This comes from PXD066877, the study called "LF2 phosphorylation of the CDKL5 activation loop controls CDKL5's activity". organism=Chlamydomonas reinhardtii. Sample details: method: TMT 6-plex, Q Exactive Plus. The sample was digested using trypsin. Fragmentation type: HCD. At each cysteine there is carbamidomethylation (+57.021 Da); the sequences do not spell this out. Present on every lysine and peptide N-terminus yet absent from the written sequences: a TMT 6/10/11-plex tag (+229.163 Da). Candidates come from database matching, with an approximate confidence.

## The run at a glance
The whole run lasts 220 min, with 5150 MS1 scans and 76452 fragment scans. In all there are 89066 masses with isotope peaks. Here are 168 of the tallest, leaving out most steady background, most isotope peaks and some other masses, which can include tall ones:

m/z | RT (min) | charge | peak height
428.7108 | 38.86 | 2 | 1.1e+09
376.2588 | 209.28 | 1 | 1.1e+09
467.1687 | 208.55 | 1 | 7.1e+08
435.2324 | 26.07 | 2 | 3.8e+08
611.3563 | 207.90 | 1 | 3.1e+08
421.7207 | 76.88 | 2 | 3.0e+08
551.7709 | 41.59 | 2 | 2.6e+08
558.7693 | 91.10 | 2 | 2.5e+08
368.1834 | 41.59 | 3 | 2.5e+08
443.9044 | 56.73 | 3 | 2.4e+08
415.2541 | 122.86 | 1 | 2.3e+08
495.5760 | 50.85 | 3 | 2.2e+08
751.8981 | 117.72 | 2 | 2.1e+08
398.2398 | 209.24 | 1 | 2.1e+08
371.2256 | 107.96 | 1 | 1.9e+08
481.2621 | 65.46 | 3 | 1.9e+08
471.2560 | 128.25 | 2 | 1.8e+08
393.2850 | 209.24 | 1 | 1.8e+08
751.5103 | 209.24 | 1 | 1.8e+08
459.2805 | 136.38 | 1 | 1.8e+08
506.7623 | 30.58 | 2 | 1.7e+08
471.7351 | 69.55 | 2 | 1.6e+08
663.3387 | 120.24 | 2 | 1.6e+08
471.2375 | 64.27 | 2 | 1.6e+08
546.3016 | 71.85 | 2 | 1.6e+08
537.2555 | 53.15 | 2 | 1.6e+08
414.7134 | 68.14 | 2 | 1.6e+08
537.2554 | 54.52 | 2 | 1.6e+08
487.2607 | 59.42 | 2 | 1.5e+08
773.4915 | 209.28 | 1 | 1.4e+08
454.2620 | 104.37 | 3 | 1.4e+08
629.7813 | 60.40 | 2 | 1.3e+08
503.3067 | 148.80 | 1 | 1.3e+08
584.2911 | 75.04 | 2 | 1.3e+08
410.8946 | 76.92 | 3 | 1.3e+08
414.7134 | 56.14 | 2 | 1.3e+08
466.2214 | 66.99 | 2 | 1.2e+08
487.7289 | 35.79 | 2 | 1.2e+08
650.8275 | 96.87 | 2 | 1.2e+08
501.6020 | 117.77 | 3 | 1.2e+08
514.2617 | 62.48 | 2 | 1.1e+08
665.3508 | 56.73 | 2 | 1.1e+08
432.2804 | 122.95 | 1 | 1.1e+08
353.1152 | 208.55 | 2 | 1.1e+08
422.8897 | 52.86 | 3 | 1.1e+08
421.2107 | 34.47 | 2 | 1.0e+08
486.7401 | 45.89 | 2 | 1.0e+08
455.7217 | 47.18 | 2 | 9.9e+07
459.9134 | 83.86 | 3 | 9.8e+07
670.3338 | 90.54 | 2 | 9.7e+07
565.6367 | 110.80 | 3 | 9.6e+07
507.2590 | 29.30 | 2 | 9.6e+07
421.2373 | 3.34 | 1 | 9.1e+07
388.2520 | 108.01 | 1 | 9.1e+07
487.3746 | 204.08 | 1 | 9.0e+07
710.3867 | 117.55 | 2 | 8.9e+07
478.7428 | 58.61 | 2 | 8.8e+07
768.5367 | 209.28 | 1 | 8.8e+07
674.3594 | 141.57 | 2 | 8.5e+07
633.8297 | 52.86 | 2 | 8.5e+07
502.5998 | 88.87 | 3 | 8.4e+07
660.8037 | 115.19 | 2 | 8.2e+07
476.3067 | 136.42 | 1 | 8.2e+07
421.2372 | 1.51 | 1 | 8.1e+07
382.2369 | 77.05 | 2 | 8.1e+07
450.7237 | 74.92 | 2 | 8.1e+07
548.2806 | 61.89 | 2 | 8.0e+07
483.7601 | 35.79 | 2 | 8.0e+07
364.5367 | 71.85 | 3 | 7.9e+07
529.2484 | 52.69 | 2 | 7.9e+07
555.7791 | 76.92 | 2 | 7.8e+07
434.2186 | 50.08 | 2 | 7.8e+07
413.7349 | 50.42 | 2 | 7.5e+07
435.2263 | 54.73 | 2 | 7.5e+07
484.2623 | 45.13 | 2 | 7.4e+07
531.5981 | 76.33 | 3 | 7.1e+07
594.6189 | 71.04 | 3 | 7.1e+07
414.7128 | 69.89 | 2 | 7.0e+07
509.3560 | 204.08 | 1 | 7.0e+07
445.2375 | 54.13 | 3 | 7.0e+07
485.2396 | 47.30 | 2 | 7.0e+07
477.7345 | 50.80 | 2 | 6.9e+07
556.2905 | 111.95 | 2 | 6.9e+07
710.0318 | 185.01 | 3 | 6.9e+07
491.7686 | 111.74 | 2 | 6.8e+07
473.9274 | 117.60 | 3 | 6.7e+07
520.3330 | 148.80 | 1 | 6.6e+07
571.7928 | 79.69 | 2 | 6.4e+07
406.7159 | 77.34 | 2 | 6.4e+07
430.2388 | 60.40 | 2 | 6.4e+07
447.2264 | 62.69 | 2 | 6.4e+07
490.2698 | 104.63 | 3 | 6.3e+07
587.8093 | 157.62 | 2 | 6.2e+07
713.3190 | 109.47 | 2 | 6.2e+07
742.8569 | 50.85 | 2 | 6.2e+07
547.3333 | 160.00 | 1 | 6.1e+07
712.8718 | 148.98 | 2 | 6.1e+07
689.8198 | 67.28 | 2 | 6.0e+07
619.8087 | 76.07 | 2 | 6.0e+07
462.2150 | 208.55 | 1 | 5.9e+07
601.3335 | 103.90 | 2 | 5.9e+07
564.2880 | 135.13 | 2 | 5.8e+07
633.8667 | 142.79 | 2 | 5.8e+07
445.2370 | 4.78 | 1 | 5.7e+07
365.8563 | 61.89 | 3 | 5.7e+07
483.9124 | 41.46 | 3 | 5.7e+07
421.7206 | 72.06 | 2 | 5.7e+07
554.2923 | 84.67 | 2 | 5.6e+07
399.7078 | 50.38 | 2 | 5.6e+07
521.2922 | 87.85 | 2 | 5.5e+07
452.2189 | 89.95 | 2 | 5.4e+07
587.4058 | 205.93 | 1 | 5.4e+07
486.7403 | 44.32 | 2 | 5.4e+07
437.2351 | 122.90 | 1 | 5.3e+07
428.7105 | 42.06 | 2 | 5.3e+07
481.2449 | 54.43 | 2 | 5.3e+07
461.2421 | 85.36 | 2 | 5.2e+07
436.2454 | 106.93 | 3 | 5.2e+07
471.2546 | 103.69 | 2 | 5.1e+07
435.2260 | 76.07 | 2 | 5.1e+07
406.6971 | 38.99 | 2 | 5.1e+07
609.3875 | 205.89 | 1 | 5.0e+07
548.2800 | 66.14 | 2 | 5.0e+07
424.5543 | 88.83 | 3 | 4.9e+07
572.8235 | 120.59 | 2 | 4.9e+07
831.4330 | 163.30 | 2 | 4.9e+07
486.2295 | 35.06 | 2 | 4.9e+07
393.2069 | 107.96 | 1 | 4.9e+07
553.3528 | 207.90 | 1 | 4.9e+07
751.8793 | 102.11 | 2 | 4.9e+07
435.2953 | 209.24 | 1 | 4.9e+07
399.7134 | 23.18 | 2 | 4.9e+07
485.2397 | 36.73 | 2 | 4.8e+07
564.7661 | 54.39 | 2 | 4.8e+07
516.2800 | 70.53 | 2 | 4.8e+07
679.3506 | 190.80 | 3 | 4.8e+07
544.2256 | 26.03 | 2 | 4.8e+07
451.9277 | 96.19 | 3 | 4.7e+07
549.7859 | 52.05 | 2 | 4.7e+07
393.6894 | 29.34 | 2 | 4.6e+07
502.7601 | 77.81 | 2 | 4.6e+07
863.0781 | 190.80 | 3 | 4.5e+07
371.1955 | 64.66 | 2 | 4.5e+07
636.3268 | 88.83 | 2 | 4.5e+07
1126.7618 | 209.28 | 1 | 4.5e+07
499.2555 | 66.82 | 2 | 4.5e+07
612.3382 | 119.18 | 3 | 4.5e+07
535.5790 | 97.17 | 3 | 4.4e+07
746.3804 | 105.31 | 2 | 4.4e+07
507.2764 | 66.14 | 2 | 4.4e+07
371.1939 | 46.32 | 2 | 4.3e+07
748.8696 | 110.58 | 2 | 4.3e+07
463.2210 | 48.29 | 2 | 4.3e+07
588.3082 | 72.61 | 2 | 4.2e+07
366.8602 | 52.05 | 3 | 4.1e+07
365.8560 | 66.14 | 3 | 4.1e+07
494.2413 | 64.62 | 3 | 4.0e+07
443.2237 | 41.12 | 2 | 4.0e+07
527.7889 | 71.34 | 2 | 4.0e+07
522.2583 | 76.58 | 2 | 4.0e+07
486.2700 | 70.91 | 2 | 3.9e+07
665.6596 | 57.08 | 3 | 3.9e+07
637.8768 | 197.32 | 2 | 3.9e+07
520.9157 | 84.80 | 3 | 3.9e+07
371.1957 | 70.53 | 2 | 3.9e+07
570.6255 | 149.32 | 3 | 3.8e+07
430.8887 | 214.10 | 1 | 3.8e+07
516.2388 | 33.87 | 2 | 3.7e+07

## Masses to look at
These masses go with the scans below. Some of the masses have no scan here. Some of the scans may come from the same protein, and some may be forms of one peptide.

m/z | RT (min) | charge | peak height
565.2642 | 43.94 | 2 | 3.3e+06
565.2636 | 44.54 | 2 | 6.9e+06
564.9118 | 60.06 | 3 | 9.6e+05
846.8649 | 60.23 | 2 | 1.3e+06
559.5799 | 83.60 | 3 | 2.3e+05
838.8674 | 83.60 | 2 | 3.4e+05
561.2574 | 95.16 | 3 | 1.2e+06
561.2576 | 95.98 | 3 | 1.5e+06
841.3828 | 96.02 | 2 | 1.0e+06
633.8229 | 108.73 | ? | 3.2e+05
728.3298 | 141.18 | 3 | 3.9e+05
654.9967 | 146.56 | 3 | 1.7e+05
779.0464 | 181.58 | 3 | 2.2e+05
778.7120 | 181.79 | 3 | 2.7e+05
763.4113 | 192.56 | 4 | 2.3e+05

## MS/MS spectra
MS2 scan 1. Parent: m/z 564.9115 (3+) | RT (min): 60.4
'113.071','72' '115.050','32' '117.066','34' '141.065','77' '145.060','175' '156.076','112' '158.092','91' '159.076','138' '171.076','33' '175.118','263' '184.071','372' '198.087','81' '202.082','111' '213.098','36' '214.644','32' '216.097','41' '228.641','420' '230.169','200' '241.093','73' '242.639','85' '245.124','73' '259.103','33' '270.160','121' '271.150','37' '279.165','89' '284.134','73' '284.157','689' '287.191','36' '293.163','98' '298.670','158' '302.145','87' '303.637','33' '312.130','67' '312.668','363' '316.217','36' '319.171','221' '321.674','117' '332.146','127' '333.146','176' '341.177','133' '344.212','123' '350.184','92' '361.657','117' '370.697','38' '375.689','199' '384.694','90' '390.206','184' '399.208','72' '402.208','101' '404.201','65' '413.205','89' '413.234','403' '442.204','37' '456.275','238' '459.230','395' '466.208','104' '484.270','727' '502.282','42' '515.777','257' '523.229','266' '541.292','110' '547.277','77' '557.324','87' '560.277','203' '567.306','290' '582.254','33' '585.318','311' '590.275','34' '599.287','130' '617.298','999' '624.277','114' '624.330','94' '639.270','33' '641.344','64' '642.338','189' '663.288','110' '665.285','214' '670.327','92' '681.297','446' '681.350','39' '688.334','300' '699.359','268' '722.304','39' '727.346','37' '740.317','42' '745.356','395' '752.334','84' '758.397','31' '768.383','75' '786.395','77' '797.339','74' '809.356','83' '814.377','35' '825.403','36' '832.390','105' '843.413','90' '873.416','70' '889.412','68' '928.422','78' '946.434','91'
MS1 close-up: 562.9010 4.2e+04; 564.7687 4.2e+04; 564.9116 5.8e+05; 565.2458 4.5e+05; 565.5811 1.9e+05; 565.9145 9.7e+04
ID: GGS[Phospho]ATGGSGAGTGM[Oxidation]GSR
Match confidence: confident, 99%
Protein: protein-tyrosine-phosphatase (CHLRE_02g105400v5, A0A2K3E2J4)
Fragment matches:
  175.118 y1
  319.171 y3
  466.208 y4
  523.229 y5
  624.277 y6
  681.297 y7
  752.334 y8
  809.356 y9
  287.191 b1
  344.212 b2
  582.254 b4
  740.317 b6
  797.339 b7
  158.092 y1-NH3
  245.124 y2-NH3
  302.145 y3-NH3
  402.208 y4-CH4SO
  459.230 y5-CH4SO
  560.277 y6-CH4SO
  303.637 y6-H2O++
  617.298 y7-CH4SO
  663.288 y7-H2O
  332.146 y7-H2O++
  688.334 y8-CH4SO
  745.356 y9-CH4SO
  832.390 y10-CH4SO
  889.412 y11-CH4SO
  946.434 y12-CH4SO
  413.234 b3-H3PO4
  484.270 b4-H3PO4
  585.318 b5-H3PO4
  665.285 b5-H2O
  642.338 b6-H3PO4
  722.304 b6-H2O
  699.359 b7-H3PO4
  786.395 b8-H3PO4
  843.413 b9-H3PO4
  316.217 a2
  184.071 internal GGS-H2O
  198.087 internal TGG-H2O
  202.082 internal GGS
  216.097 internal TGG
  259.103 internal GGSG
  230.169 intact tag

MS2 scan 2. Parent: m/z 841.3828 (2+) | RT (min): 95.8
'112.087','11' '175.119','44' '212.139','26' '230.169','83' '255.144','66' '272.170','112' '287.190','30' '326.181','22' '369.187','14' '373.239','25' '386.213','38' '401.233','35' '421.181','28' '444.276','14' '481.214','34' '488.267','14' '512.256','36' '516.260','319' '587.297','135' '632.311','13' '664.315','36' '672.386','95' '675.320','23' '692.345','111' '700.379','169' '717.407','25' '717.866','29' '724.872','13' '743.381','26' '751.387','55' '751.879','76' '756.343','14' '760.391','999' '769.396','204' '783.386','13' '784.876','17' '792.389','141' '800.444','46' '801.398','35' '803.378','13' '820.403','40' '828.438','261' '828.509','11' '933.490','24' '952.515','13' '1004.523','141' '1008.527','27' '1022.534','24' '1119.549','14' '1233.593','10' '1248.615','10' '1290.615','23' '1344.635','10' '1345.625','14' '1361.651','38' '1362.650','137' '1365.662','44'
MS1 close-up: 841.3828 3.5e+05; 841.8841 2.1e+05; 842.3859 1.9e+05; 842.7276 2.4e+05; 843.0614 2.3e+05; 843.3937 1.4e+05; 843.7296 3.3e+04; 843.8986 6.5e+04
ID: GNDAIQPM[Oxidation]GS[Phospho]NPR
Match confidence: confident, 99%
Protein: Uncharacterized protein (CHLRE_17g723950v5, A0A2K3CQJ3)
Fragment matches:
  175.119 y1
  272.170 y2
  386.213 y3
  287.190 b1
  401.233 b2
  516.260 b3
  587.297 b4
  700.379 b5
  828.438 b6
  255.144 y2-NH3
  369.187 y3-NH3
  512.256 y5-H3PO4
  756.343 y7-H3PO4
  1008.527 b8-CH4SO
  373.239 a2
  488.267 a3
  672.386 a5
  800.444 a6
  792.389 p-H3PO4++
  112.087 imm. R-NH3
  230.169 intact tag

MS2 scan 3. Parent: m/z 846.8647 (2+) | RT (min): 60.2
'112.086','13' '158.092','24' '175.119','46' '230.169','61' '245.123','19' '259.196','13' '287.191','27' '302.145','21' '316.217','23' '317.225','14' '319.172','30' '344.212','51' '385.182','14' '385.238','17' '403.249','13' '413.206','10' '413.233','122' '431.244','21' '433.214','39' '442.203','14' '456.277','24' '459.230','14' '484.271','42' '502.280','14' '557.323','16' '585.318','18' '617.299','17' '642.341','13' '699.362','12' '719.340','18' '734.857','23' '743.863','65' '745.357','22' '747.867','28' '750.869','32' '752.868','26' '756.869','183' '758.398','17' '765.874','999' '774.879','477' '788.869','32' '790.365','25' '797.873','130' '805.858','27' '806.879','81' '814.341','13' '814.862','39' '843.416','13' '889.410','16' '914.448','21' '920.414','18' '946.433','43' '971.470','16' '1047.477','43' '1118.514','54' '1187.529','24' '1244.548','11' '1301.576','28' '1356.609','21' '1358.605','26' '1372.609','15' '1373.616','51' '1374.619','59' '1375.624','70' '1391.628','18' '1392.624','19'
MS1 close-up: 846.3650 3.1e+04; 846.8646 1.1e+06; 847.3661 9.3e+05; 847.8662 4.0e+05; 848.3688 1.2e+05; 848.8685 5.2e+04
Same neutral mass as scan 1, at another charge and at about the same time. A modification may sit on another residue here, which would move the fragments between the two sites. Recurring here: scan 1's b1, b2, y1 and y3.
ID: GGSAT[Phospho]GGSGAGTGM[Oxidation]GSR
Match confidence: probable, 85%
Could also be: GGSATGGS[Phospho]GAGTGM[Oxidation]GSR - unlikely, 5%; GGS[Phospho]ATGGSGAGTGM[Oxidation]GSR - unlikely, 5%
Positional isomers that this scan does not fully resolve.
Protein: protein-tyrosine-phosphatase (CHLRE_02g105400v5, A0A2K3E2J4)
Fragment matches, taking the likeliest candidate:
  175.119 y1
  319.172 y3
  287.191 b1
  344.212 b2
  431.244 b3
  502.280 b4
  158.092 y1-NH3
  245.123 y2-NH3
  302.145 y3-NH3
  459.230 y5-CH4SO
  617.299 y7-CH4SO
  745.357 y9-CH4SO
  889.410 y11-CH4SO
  946.433 y12-CH4SO
  413.233 b3-H2O
  484.271 b4-H2O
  585.318 b5-H3PO4
  642.341 b6-H3PO4
  699.362 b7-H3PO4
  843.416 b9-H3PO4
  914.448 b10-H3PO4
  971.470 b11-H3PO4
  259.196 a1
  316.217 a2
  403.249 a3
  797.873 p-H3PO4++
  814.862 p-CH4SO++
  112.086 imm. R-NH3
  230.169 intact tag

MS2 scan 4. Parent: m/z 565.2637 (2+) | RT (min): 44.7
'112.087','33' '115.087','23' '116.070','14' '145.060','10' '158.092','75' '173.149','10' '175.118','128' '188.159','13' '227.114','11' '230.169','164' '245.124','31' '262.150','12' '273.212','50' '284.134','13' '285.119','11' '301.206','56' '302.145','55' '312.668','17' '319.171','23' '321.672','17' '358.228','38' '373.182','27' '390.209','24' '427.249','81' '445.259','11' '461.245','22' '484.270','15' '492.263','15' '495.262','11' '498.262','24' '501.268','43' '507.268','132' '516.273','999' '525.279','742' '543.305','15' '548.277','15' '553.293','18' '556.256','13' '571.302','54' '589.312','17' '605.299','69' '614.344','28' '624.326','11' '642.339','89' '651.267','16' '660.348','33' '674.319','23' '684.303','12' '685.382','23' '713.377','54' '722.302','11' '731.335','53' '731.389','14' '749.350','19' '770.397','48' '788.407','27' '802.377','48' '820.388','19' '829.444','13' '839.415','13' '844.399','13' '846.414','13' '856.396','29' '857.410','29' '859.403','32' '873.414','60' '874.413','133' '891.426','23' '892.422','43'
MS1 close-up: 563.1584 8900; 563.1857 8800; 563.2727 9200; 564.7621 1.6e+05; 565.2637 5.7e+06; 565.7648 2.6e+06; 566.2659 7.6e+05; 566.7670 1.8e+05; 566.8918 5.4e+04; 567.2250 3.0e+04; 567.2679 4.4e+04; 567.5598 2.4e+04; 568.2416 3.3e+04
ID: AGS[Phospho]GSAAGSR
Match confidence: confident, 99%
Protein: protein-tyrosine-phosphatase (CHLRE_02g105400v5, A0A2K3E2J4)
Fragment matches:
  175.118 y1
  262.150 y2
  319.171 y3
  390.209 y4
  461.245 y5
  548.277 y6
  605.299 y7
  301.206 b1
  358.228 b2
  158.092 y1-NH3
  245.124 y2-NH3
  302.145 y3-NH3
  373.182 y4-NH3
  674.319 y8-H3PO4
  731.335 y9-H3PO4
  427.249 b3-H3PO4
  484.270 b4-H3PO4
  571.302 b5-H3PO4
  651.267 b5-H2O
  642.339 b6-H3PO4
  722.302 b6-H2O
  713.377 b7-H3PO4
  770.397 b8-H3PO4
  273.212 a1
  516.273 p-H3PO4++
  556.256 p-H2O++
  145.060 internal GS
  112.087 imm. R-NH3
  230.169 intact tag

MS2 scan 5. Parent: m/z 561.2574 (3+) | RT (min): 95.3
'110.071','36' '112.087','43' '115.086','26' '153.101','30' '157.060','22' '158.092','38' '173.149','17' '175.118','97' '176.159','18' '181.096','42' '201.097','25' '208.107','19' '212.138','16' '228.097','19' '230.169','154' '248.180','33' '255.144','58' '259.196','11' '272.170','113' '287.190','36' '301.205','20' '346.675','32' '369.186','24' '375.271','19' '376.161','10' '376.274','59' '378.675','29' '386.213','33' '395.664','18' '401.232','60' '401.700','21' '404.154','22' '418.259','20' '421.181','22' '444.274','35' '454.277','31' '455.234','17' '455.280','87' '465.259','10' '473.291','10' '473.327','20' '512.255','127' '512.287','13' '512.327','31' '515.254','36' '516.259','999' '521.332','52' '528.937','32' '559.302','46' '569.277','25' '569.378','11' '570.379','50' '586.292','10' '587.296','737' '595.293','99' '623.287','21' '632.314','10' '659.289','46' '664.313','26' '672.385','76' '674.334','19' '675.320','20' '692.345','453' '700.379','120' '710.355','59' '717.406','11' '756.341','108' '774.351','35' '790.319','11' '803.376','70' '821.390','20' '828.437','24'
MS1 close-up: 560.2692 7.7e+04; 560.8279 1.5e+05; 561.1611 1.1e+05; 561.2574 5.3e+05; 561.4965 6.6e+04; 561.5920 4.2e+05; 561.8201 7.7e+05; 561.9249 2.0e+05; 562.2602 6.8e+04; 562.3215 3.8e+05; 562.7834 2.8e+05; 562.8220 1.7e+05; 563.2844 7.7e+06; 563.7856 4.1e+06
The same neutral mass as scan 2, in a different charge state and at about the same time. Shared peaks include scan 2's b2, b3, b4, b5, b6, y1, y2 and y3.
ID: GNDAIQPM[Oxidation]GS[Phospho]NPR
Match confidence: confident, 99%
Protein: Uncharacterized protein (CHLRE_17g723950v5, A0A2K3CQJ3)
Fragment matches:
  175.118 y1
  272.170 y2
  386.213 y3
  287.190 b1
  401.232 b2
  516.259 b3
  587.296 b4
  700.379 b5
  828.437 b6
  158.092 y1-NH3
  255.144 y2-NH3
  369.186 y3-NH3
  455.234 y4-H3PO4
  512.255 y5-H3PO4
  659.289 y6-H3PO4
  756.341 y7-H3PO4
  790.319 y7-CH4SO
  378.675 y7-H3PO4++
  259.196 a1
  559.302 a4
  672.385 a5
  112.087 imm. R-NH3
  230.169 intact tag

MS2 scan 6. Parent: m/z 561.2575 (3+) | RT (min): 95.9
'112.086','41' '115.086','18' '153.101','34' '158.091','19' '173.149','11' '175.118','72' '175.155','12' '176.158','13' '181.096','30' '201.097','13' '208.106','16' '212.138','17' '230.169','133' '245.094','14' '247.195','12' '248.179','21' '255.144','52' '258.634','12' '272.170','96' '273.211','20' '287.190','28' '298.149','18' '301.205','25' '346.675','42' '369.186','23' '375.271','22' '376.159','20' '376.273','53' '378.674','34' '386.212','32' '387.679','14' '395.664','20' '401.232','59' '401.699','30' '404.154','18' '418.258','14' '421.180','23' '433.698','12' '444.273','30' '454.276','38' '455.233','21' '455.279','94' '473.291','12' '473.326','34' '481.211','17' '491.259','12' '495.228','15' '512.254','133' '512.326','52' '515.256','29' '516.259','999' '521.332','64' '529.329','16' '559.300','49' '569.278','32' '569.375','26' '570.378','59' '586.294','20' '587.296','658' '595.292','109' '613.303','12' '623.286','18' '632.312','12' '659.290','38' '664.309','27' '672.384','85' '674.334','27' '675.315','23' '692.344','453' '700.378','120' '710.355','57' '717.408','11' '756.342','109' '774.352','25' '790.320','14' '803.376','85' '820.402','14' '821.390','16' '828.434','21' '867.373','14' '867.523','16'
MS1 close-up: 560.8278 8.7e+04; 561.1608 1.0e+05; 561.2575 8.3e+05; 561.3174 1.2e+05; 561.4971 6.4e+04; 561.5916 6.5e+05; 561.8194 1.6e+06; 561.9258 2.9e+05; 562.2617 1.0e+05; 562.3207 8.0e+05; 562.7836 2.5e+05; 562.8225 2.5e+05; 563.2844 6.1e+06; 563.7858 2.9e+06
Same precursor as scan 5. Shared peaks include that scan's b2, b3, b4, b5, b6, y1, y2 and y3.
ID: GNDAIQPM[Oxidation]GS[Phospho]NPR
Match confidence: confident, 99%
Protein: Uncharacterized protein (CHLRE_17g723950v5, A0A2K3CQJ3)
Fragment matches:
  175.118 y1
  272.170 y2
  386.212 y3
  287.190 b1
  401.232 b2
  516.259 b3
  587.296 b4
  700.378 b5
  828.434 b6
  158.091 y1-NH3
  255.144 y2-NH3
  369.186 y3-NH3
  455.233 y4-H3PO4
  512.254 y5-H3PO4
  659.290 y6-H3PO4
  756.342 y7-H3PO4
  790.320 y7-CH4SO
  378.674 y7-H3PO4++
  559.300 a4
  672.384 a5
  245.094 internal PM[Oxidation]
  112.086 imm. R-NH3
  230.169 intact tag

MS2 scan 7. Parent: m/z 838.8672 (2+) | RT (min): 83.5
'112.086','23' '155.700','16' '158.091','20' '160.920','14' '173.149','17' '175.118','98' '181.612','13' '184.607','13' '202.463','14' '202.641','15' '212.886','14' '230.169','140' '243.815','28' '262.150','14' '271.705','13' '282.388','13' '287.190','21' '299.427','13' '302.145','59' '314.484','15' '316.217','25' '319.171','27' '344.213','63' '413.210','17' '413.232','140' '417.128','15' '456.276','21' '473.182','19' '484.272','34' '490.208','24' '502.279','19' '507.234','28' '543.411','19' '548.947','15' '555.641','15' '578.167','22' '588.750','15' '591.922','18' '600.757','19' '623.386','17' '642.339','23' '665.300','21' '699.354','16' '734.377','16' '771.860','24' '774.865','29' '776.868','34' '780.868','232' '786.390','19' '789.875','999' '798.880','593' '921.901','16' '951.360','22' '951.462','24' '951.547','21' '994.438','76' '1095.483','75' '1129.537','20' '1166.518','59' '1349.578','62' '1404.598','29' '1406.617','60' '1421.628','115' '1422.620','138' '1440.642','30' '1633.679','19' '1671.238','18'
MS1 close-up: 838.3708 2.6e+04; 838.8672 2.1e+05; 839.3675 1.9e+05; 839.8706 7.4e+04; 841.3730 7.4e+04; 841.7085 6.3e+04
Against scan 1, the neutral mass is about 15.99 Da lighter. Recurring here: that scan's b1, b2, y1 and y3. Moved by the same mass: that scan's y5 to 507.234, y7 to 665.300.
ID: GGS[Phospho]ATGGSGAGTGMGSR
Match confidence: confident, 99%
Protein: protein-tyrosine-phosphatase (CHLRE_02g105400v5, A0A2K3E2J4)
Fragment matches:
  175.118 y1
  262.150 y2
  319.171 y3
  507.234 y5
  665.300 y7
  994.438 y12
  1095.483 y13
  1166.518 y14
  287.190 b1
  344.213 b2
  158.091 y1-NH3
  302.145 y3-NH3
  490.208 y5-NH3
  413.232 b3-H3PO4
  484.272 b4-H3PO4
  642.339 b6-H3PO4
  699.354 b7-H3PO4
  786.390 b8-H3PO4
  1129.537 b13-H3PO4
  316.217 a2
  789.875 p-H3PO4++
  112.086 imm. R-NH3
  230.169 intact tag

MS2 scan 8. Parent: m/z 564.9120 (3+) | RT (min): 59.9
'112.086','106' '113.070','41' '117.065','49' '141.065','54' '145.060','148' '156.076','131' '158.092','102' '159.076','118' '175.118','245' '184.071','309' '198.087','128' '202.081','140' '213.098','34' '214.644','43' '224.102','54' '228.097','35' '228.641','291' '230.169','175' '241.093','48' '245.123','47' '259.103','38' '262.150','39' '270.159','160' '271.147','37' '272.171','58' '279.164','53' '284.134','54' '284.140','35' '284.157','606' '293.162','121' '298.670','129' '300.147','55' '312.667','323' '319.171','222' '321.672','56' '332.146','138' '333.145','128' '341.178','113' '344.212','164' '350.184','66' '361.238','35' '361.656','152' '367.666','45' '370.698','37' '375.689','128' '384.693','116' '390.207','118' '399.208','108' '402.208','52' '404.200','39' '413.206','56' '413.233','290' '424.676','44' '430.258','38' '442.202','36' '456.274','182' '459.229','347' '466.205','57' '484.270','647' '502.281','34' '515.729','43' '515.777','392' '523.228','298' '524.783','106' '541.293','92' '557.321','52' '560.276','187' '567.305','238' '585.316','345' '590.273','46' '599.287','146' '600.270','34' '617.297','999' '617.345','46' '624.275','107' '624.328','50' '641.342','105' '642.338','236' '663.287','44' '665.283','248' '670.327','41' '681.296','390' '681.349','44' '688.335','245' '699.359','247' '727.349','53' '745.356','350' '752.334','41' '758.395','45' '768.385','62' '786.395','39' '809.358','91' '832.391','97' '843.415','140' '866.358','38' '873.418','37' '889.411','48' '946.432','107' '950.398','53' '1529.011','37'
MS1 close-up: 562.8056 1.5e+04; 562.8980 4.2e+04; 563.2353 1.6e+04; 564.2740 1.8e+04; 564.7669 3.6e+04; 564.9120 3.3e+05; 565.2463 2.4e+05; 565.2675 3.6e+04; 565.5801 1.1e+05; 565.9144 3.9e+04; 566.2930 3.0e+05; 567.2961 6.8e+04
Same neutral mass as scan 3, at another charge and at about the same time. A modification may sit on another residue here, which would move the fragments between the two sites. Recurring here: scan 3's b2, y1 and y3.
ID: GGS[Phospho]ATGGSGAGTGM[Oxidation]GSR
Match confidence: probable, 95%
Protein: protein-tyrosine-phosphatase (CHLRE_02g105400v5, A0A2K3E2J4)
Fragment matches:
  175.118 y1
  262.150 y2
  319.171 y3
  466.205 y4
  523.228 y5
  624.275 y6
  681.296 y7
  752.334 y8
  809.358 y9
  344.212 b2
  158.092 y1-NH3
  245.123 y2-NH3
  402.208 y4-CH4SO
  459.229 y5-CH4SO
  560.276 y6-CH4SO
  617.297 y7-CH4SO
  663.287 y7-H2O
  332.146 y7-H2O++
  688.335 y8-CH4SO
  367.666 y8-H2O++
  745.356 y9-CH4SO
  832.391 y10-CH4SO
  889.411 y11-CH4SO
  946.432 y12-CH4SO
  413.233 b3-H3PO4
  484.270 b4-H3PO4
  585.316 b5-H3PO4
  665.283 b5-H2O
  642.338 b6-H3PO4
  699.359 b7-H3PO4
  786.395 b8-H3PO4
  866.358 b8-H2O
  843.415 b9-H3PO4
  184.071 internal GGS-H2O
  202.081 internal GGS
  259.103 internal GGSG
  112.086 imm. R-NH3
  230.169 intact tag

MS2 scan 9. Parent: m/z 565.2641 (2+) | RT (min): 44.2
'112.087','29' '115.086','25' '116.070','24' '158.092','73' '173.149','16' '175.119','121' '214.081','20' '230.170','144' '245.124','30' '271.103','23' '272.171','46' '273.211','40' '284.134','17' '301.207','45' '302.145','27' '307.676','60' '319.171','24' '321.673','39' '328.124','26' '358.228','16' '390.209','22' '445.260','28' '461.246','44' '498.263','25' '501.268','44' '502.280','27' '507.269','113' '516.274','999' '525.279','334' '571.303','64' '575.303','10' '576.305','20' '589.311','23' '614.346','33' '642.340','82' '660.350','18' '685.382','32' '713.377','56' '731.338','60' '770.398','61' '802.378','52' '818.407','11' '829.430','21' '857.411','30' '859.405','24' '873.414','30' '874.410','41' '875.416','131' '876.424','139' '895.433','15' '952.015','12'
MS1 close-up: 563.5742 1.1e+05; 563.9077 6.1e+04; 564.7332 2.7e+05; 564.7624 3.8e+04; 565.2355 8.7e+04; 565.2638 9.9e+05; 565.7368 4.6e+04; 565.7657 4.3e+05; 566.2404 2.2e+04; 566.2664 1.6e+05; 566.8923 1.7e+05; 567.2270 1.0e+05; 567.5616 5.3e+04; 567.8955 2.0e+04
Same precursor as scan 4. A modification may sit on another residue here, which would move the fragments between the two sites. The peaks in common include scan 4's b1, b2, y1, y3, y4 and y5.
ID: AGSGS[Phospho]AAGSR
Match confidence: confident, 99%
Protein: protein-tyrosine-phosphatase (CHLRE_02g105400v5, A0A2K3E2J4)
Fragment matches:
  175.119 y1
  319.171 y3
  390.209 y4
  461.246 y5
  301.207 b1
  358.228 b2
  445.260 b3
  502.280 b4
  158.092 y1-NH3
  245.124 y2-NH3
  302.145 y3-NH3
  731.338 y9-H3PO4
  571.303 b5-H3PO4
  642.340 b6-H3PO4
  713.377 b7-H3PO4
  770.398 b8-H3PO4
  273.211 a1
  516.274 p-H3PO4++
  112.087 imm. R-NH3
  230.170 intact tag

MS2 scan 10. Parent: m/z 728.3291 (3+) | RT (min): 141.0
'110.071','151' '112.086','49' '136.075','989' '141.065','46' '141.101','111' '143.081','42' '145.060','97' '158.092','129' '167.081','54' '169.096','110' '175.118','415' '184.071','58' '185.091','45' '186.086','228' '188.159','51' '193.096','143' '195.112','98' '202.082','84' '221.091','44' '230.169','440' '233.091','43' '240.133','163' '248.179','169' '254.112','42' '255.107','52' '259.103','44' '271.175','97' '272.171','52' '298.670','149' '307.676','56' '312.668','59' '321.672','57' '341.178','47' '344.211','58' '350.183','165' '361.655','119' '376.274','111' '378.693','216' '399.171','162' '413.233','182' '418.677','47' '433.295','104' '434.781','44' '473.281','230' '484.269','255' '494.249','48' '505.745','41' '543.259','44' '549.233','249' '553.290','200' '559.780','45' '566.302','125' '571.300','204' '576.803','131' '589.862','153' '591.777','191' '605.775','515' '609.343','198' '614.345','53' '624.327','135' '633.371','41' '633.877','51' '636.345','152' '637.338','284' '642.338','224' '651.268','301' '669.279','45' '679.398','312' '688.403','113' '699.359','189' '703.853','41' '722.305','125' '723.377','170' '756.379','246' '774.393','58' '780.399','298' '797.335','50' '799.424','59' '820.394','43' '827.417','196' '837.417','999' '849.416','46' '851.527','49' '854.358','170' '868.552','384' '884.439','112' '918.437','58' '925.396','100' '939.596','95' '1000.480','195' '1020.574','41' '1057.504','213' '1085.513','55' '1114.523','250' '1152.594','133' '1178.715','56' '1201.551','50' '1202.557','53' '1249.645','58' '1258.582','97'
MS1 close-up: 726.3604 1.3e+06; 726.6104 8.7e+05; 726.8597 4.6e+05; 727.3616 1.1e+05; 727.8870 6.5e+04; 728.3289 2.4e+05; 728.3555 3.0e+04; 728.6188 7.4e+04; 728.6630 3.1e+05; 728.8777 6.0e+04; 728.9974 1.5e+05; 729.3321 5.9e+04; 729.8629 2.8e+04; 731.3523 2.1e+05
ID: GGS[Phospho]ASAGGAGSGGYGGSYGQLR
Match confidence: confident, 99%
Protein: protein-tyrosine-phosphatase (CHLRE_02g105400v5, A0A2K3E2J4)
Fragment matches:
  175.118 y1
  473.281 y4
  636.345 y5
  723.377 y6
  780.399 y7
  837.417 y8
  1000.480 y9
  1057.504 y10
  1114.523 y11
  1201.551 y12
  1258.582 y13
  344.211 b2
  669.279 b5
  797.335 b7
  854.358 b8
  925.396 b9
  158.092 y1-NH3
  271.175 y2-NH3
  820.394 y8-NH3
  413.233 b3-H3PO4
  484.269 b4-H3PO4
  571.300 b5-H3PO4
  651.268 b5-H2O
  642.338 b6-H3PO4
  722.305 b6-H2O
  699.359 b7-H3PO4
  756.379 b8-H3PO4
  827.417 b9-H3PO4
  884.439 b10-H3PO4
  1085.513 b13-H3PO4
  145.060 internal GS
  184.071 internal GSG-H2O
  186.086 internal GQ
  193.096 internal GY-CO
  202.082 internal GSG
  221.091 internal GY
  259.103 internal GSGG
  112.086 imm. R-NH3
  136.075 imm. Y
  230.169 intact tag
  1202.557 y12 isotope

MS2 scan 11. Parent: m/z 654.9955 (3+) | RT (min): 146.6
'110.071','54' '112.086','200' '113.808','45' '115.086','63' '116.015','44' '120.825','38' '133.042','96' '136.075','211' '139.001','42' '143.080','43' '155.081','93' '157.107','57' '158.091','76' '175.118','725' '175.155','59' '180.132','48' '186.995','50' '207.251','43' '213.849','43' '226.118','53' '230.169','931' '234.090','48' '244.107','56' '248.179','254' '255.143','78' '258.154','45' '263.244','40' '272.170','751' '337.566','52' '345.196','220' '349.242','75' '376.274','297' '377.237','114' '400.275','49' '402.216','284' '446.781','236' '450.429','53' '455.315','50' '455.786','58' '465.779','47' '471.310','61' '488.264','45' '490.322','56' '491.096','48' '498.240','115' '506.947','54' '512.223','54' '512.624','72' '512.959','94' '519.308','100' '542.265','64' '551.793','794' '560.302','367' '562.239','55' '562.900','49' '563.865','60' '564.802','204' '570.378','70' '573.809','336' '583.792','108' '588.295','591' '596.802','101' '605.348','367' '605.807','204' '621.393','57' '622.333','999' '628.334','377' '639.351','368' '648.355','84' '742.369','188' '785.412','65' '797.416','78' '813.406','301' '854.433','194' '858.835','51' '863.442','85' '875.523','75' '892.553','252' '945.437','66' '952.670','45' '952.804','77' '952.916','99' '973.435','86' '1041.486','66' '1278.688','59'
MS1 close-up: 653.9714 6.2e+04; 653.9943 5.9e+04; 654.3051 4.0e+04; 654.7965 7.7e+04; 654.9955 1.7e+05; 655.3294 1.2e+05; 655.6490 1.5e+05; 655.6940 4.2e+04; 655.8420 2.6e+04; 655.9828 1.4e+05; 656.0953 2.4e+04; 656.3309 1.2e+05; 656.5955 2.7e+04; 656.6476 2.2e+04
ID: DGWPGACPPKS[Phospho]PR
Match confidence: probable, 90%
Protein: Uncharacterized protein (CHLRE_17g723950v5, A0A2K3CQJ3)
Fragment matches:
  175.118 y1
  272.170 y2
  345.196 b1
  402.216 b2
  588.295 b3
  742.369 b5
  813.406 b6
  973.435 b7
  157.107 y1-H2O
  158.091 y1-NH3
  255.143 y2-NH3
  892.553 y6-H3PO4
  446.781 y6-H3PO4++
  639.351 y10-H3PO4++
  797.416 b11-H3PO4++
  560.302 a3
  785.412 a6
  945.437 a7
  622.333 p-H3PO4+++
  155.081 internal PG
  226.118 internal PGA
  244.107 internal GW
  455.315 internal PK
  112.086 imm. R-NH3
  133.042 imm. C(cam)
  230.169 intact tag

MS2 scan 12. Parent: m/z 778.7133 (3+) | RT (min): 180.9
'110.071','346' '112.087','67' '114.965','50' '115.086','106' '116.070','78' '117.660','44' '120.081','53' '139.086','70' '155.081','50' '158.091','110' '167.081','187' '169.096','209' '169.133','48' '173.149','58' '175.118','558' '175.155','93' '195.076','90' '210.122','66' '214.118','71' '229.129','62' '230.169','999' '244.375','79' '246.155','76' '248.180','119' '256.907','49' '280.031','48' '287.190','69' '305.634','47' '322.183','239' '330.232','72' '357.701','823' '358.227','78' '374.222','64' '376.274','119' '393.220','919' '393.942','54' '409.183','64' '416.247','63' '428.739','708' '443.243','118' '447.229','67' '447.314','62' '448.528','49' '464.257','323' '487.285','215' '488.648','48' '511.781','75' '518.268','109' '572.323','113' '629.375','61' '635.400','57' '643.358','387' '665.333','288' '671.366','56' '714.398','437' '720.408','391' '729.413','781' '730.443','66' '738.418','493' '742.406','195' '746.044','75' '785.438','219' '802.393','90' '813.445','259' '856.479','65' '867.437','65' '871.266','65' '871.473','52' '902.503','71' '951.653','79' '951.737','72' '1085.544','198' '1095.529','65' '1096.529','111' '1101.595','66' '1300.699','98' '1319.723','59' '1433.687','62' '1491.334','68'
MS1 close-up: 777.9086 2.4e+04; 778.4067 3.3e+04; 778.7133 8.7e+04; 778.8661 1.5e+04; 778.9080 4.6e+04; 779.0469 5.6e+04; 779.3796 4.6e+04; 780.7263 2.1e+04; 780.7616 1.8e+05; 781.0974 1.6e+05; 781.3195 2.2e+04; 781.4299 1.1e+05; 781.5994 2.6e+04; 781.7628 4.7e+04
ID: WAPSAAAS[Phospho]PTPSVHFAGASGR
Match confidence: likely, 65%
Could also be: WAPSAAASPT[Phospho]PSVHFAGASGR - unlikely, 30%
Positional isomers that this scan does not fully resolve.
Protein: Uncharacterized protein (CHLRE_17g723950v5, A0A2K3CQJ3)
Fragment matches, taking the likeliest candidate:
  175.118 y1
  447.229 y5
  518.268 y6
  665.333 y7
  802.393 y8
  1085.544 y11
  416.247 b1
  487.285 b2
  671.366 b4
  742.406 b5
  813.445 b6
  158.091 y1-NH3
  746.044 p-H3PO4+++
  214.118 internal AAA
  110.071 imm. H
  112.087 imm. R-NH3
  120.081 imm. F
  230.169 intact tag

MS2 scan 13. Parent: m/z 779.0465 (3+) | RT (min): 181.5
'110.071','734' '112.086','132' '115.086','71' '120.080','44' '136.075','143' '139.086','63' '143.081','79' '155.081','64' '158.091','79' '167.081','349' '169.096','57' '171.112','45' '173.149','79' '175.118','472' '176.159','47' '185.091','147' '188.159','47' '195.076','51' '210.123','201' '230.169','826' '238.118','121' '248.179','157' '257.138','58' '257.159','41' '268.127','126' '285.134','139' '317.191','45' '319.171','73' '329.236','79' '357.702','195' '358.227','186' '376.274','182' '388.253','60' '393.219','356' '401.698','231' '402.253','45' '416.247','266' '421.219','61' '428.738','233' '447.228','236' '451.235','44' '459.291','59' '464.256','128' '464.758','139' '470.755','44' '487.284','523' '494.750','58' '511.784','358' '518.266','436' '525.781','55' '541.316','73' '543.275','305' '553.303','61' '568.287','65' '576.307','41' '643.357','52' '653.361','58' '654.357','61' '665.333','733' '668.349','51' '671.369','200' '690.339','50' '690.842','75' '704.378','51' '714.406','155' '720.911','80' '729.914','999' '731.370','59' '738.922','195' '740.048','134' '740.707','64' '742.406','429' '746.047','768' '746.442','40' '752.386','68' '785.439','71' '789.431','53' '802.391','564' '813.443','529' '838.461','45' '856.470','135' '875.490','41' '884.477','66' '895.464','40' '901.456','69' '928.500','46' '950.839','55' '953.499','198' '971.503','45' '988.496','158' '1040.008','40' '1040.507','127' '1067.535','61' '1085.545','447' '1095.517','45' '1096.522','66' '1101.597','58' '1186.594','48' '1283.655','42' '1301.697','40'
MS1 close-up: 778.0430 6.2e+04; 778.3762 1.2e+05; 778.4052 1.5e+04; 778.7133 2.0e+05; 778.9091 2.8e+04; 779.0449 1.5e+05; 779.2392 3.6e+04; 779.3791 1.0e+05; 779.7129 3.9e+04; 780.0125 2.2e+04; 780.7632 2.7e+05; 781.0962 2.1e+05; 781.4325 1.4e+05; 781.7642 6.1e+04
ID: WAPSAAAS[Phospho]PTPSVHFAGASGR isolated at M+1
Match confidence: probable, 90%
Could also be: WAPSAAASPT[Phospho]PSVHFAGASGR isolated at M+1 - unlikely, 10%
Positional isomers that this scan does not fully resolve.
Protein: Uncharacterized protein (CHLRE_17g723950v5, A0A2K3CQJ3)
Fragment matches, taking the likeliest candidate:
  175.118 y1
  319.171 y3
  447.228 y5
  518.266 y6
  665.333 y7
  802.391 y8
  401.698 y8++
  901.456 y9
  451.235 y9++
  988.496 y10
  494.750 y10++
  1085.545 y11
  543.275 y11++
  1186.594 y12
  1283.655 y13
  416.247 b1
  487.284 b2
  671.369 b4
  742.406 b5
  813.443 b6
  884.477 b7
  158.091 y1-NH3
  1067.535 y11-H2O
  653.361 b4-H2O
  953.499 b8-H3PO4
  895.464 b16-H3PO4++
  388.253 a1
  459.291 a2
  714.406 a5
  746.047 p-H3PO4+++
  115.086 internal AA-CO
  143.081 internal AA
  167.081 internal PS-H2O
  169.096 internal AP
  185.091 internal PS
  257.138 internal HF-CO
  285.134 internal HF
  421.219 internal PSVH
  568.287 internal PSVHF
  110.071 imm. H
  112.086 imm. R-NH3
  120.080 imm. F
  230.169 intact tag

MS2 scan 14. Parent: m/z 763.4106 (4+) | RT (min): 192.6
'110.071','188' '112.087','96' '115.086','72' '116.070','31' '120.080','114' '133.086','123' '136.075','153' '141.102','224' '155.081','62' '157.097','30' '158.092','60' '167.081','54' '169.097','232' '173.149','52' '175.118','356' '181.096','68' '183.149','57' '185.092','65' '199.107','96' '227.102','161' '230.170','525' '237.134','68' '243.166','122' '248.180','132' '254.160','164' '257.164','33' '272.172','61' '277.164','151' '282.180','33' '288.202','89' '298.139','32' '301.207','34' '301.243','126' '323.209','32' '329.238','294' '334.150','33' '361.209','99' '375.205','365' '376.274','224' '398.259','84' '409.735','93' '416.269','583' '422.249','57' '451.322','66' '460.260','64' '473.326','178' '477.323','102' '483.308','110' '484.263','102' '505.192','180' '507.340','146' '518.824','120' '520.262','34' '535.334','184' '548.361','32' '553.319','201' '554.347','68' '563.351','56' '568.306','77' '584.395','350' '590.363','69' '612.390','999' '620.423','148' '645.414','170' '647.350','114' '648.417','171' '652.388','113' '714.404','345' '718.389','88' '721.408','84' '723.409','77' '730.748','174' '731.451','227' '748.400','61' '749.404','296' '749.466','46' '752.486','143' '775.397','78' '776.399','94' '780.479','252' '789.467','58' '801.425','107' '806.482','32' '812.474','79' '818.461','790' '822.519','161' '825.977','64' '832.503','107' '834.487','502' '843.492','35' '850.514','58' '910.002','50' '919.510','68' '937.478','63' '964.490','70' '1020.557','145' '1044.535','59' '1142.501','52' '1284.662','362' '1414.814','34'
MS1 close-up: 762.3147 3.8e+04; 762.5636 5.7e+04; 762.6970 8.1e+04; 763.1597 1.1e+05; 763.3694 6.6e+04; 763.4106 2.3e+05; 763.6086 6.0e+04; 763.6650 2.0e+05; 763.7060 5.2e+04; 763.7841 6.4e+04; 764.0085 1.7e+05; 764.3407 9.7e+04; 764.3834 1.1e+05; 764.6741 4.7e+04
ID: VSPVPAPEYDPRPAILTTPS[Phospho]VHQLR isolated at M+1
Match confidence: confident, 98%
Protein: Uncharacterized protein (CHLRE_17g723950v5, A0A2K3CQJ3)
Fragment matches:
  175.118 y1
  288.202 y2
  553.319 y4
  277.164 y4++
  652.388 y5
  329.238 b1
  416.269 b2
  612.390 b4
  780.479 b6
  1284.662 b10
  910.002 b15++
  158.092 y1-NH3
  721.408 y6-H3PO4
  361.209 y6-H3PO4++
  818.461 y7-H3PO4
  409.735 y7-H3PO4++
  919.510 y8-H3PO4
  460.260 y8-H3PO4++
  1020.557 y9-H3PO4
  1414.814 y13-H3PO4
  834.487 y15-H3PO4++
  398.259 b2-H2O
  301.243 a1
  584.395 a4
  752.486 a6
  141.102 internal PA-CO
  157.097 internal SP-CO
  167.081 internal SP-H2O
  169.097 internal PA
  181.096 internal TP-H2O
  185.092 internal SP
  199.107 internal TP
  227.102 internal PE
  237.134 internal VH
  254.160 internal PR
  282.180 internal PAI
  298.139 internal APE
  422.249 internal PRPA
  505.192 internal PEYD
  535.334 internal PRPAI
  648.417 internal PRPAIL
  110.071 imm. H
  112.087 imm. R-NH3
  136.075 imm. Y
  230.170 intact tag

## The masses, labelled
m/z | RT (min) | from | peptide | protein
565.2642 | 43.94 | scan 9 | AGSGS[Phospho]AAGSR | protein-tyrosine-phosphatase (A0A2K3E2J4)
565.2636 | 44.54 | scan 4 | AGS[Phospho]GSAAGSR | protein-tyrosine-phosphatase (A0A2K3E2J4)
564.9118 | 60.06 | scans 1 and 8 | GGS[Phospho]ATGGSGAGTGM[Oxidation]GSR | protein-tyrosine-phosphatase (A0A2K3E2J4)
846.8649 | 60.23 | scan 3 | GGSAT[Phospho]GGSGAGTGM[Oxidation]GSR (site uncertain) | protein-tyrosine-phosphatase (A0A2K3E2J4)
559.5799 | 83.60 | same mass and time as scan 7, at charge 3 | GGS[Phospho]ATGGSGAGTGMGSR | protein-tyrosine-phosphatase (A0A2K3E2J4)
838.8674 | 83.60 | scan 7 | GGS[Phospho]ATGGSGAGTGMGSR | protein-tyrosine-phosphatase (A0A2K3E2J4)
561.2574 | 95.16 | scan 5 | GNDAIQPM[Oxidation]GS[Phospho]NPR | Uncharacterized protein (A0A2K3CQJ3)
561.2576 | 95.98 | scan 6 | GNDAIQPM[Oxidation]GS[Phospho]NPR | Uncharacterized protein (A0A2K3CQJ3)
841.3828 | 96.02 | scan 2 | GNDAIQPM[Oxidation]GS[Phospho]NPR | Uncharacterized protein (A0A2K3CQJ3)
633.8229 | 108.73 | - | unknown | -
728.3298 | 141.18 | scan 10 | GGS[Phospho]ASAGGAGSGGYGGSYGQLR | protein-tyrosine-phosphatase (A0A2K3E2J4)
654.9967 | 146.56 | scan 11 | DGWPGACPPKS[Phospho]PR | Uncharacterized protein (A0A2K3CQJ3)
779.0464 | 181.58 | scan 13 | WAPSAAAS[Phospho]PTPSVHFAGASGR isolated at M+1 (site uncertain) | Uncharacterized protein (A0A2K3CQJ3)
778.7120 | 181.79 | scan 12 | WAPSAAAS[Phospho]PTPSVHFAGASGR (site uncertain) | Uncharacterized protein (A0A2K3CQJ3)
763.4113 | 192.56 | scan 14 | VSPVPAPEYDPRPAILTTPS[Phospho]VHQLR isolated at M+1 | Uncharacterized protein (A0A2K3CQJ3)

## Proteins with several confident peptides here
- Scans 1, 3, 4, 7, 8, 9 and 10: 3 peptides of protein-tyrosine-phosphatase (CHLRE_02g105400v5, A0A2K3E2J4). These scans cover residues 397-445 of its 807 residues.
- Scans 2, 5, 6, 11, 12, 13 and 14: 4 peptides of Uncharacterized protein (CHLRE_17g723950v5, A0A2K3CQJ3). These scans cover residues 417-429 and 513-571 of its 576 residues.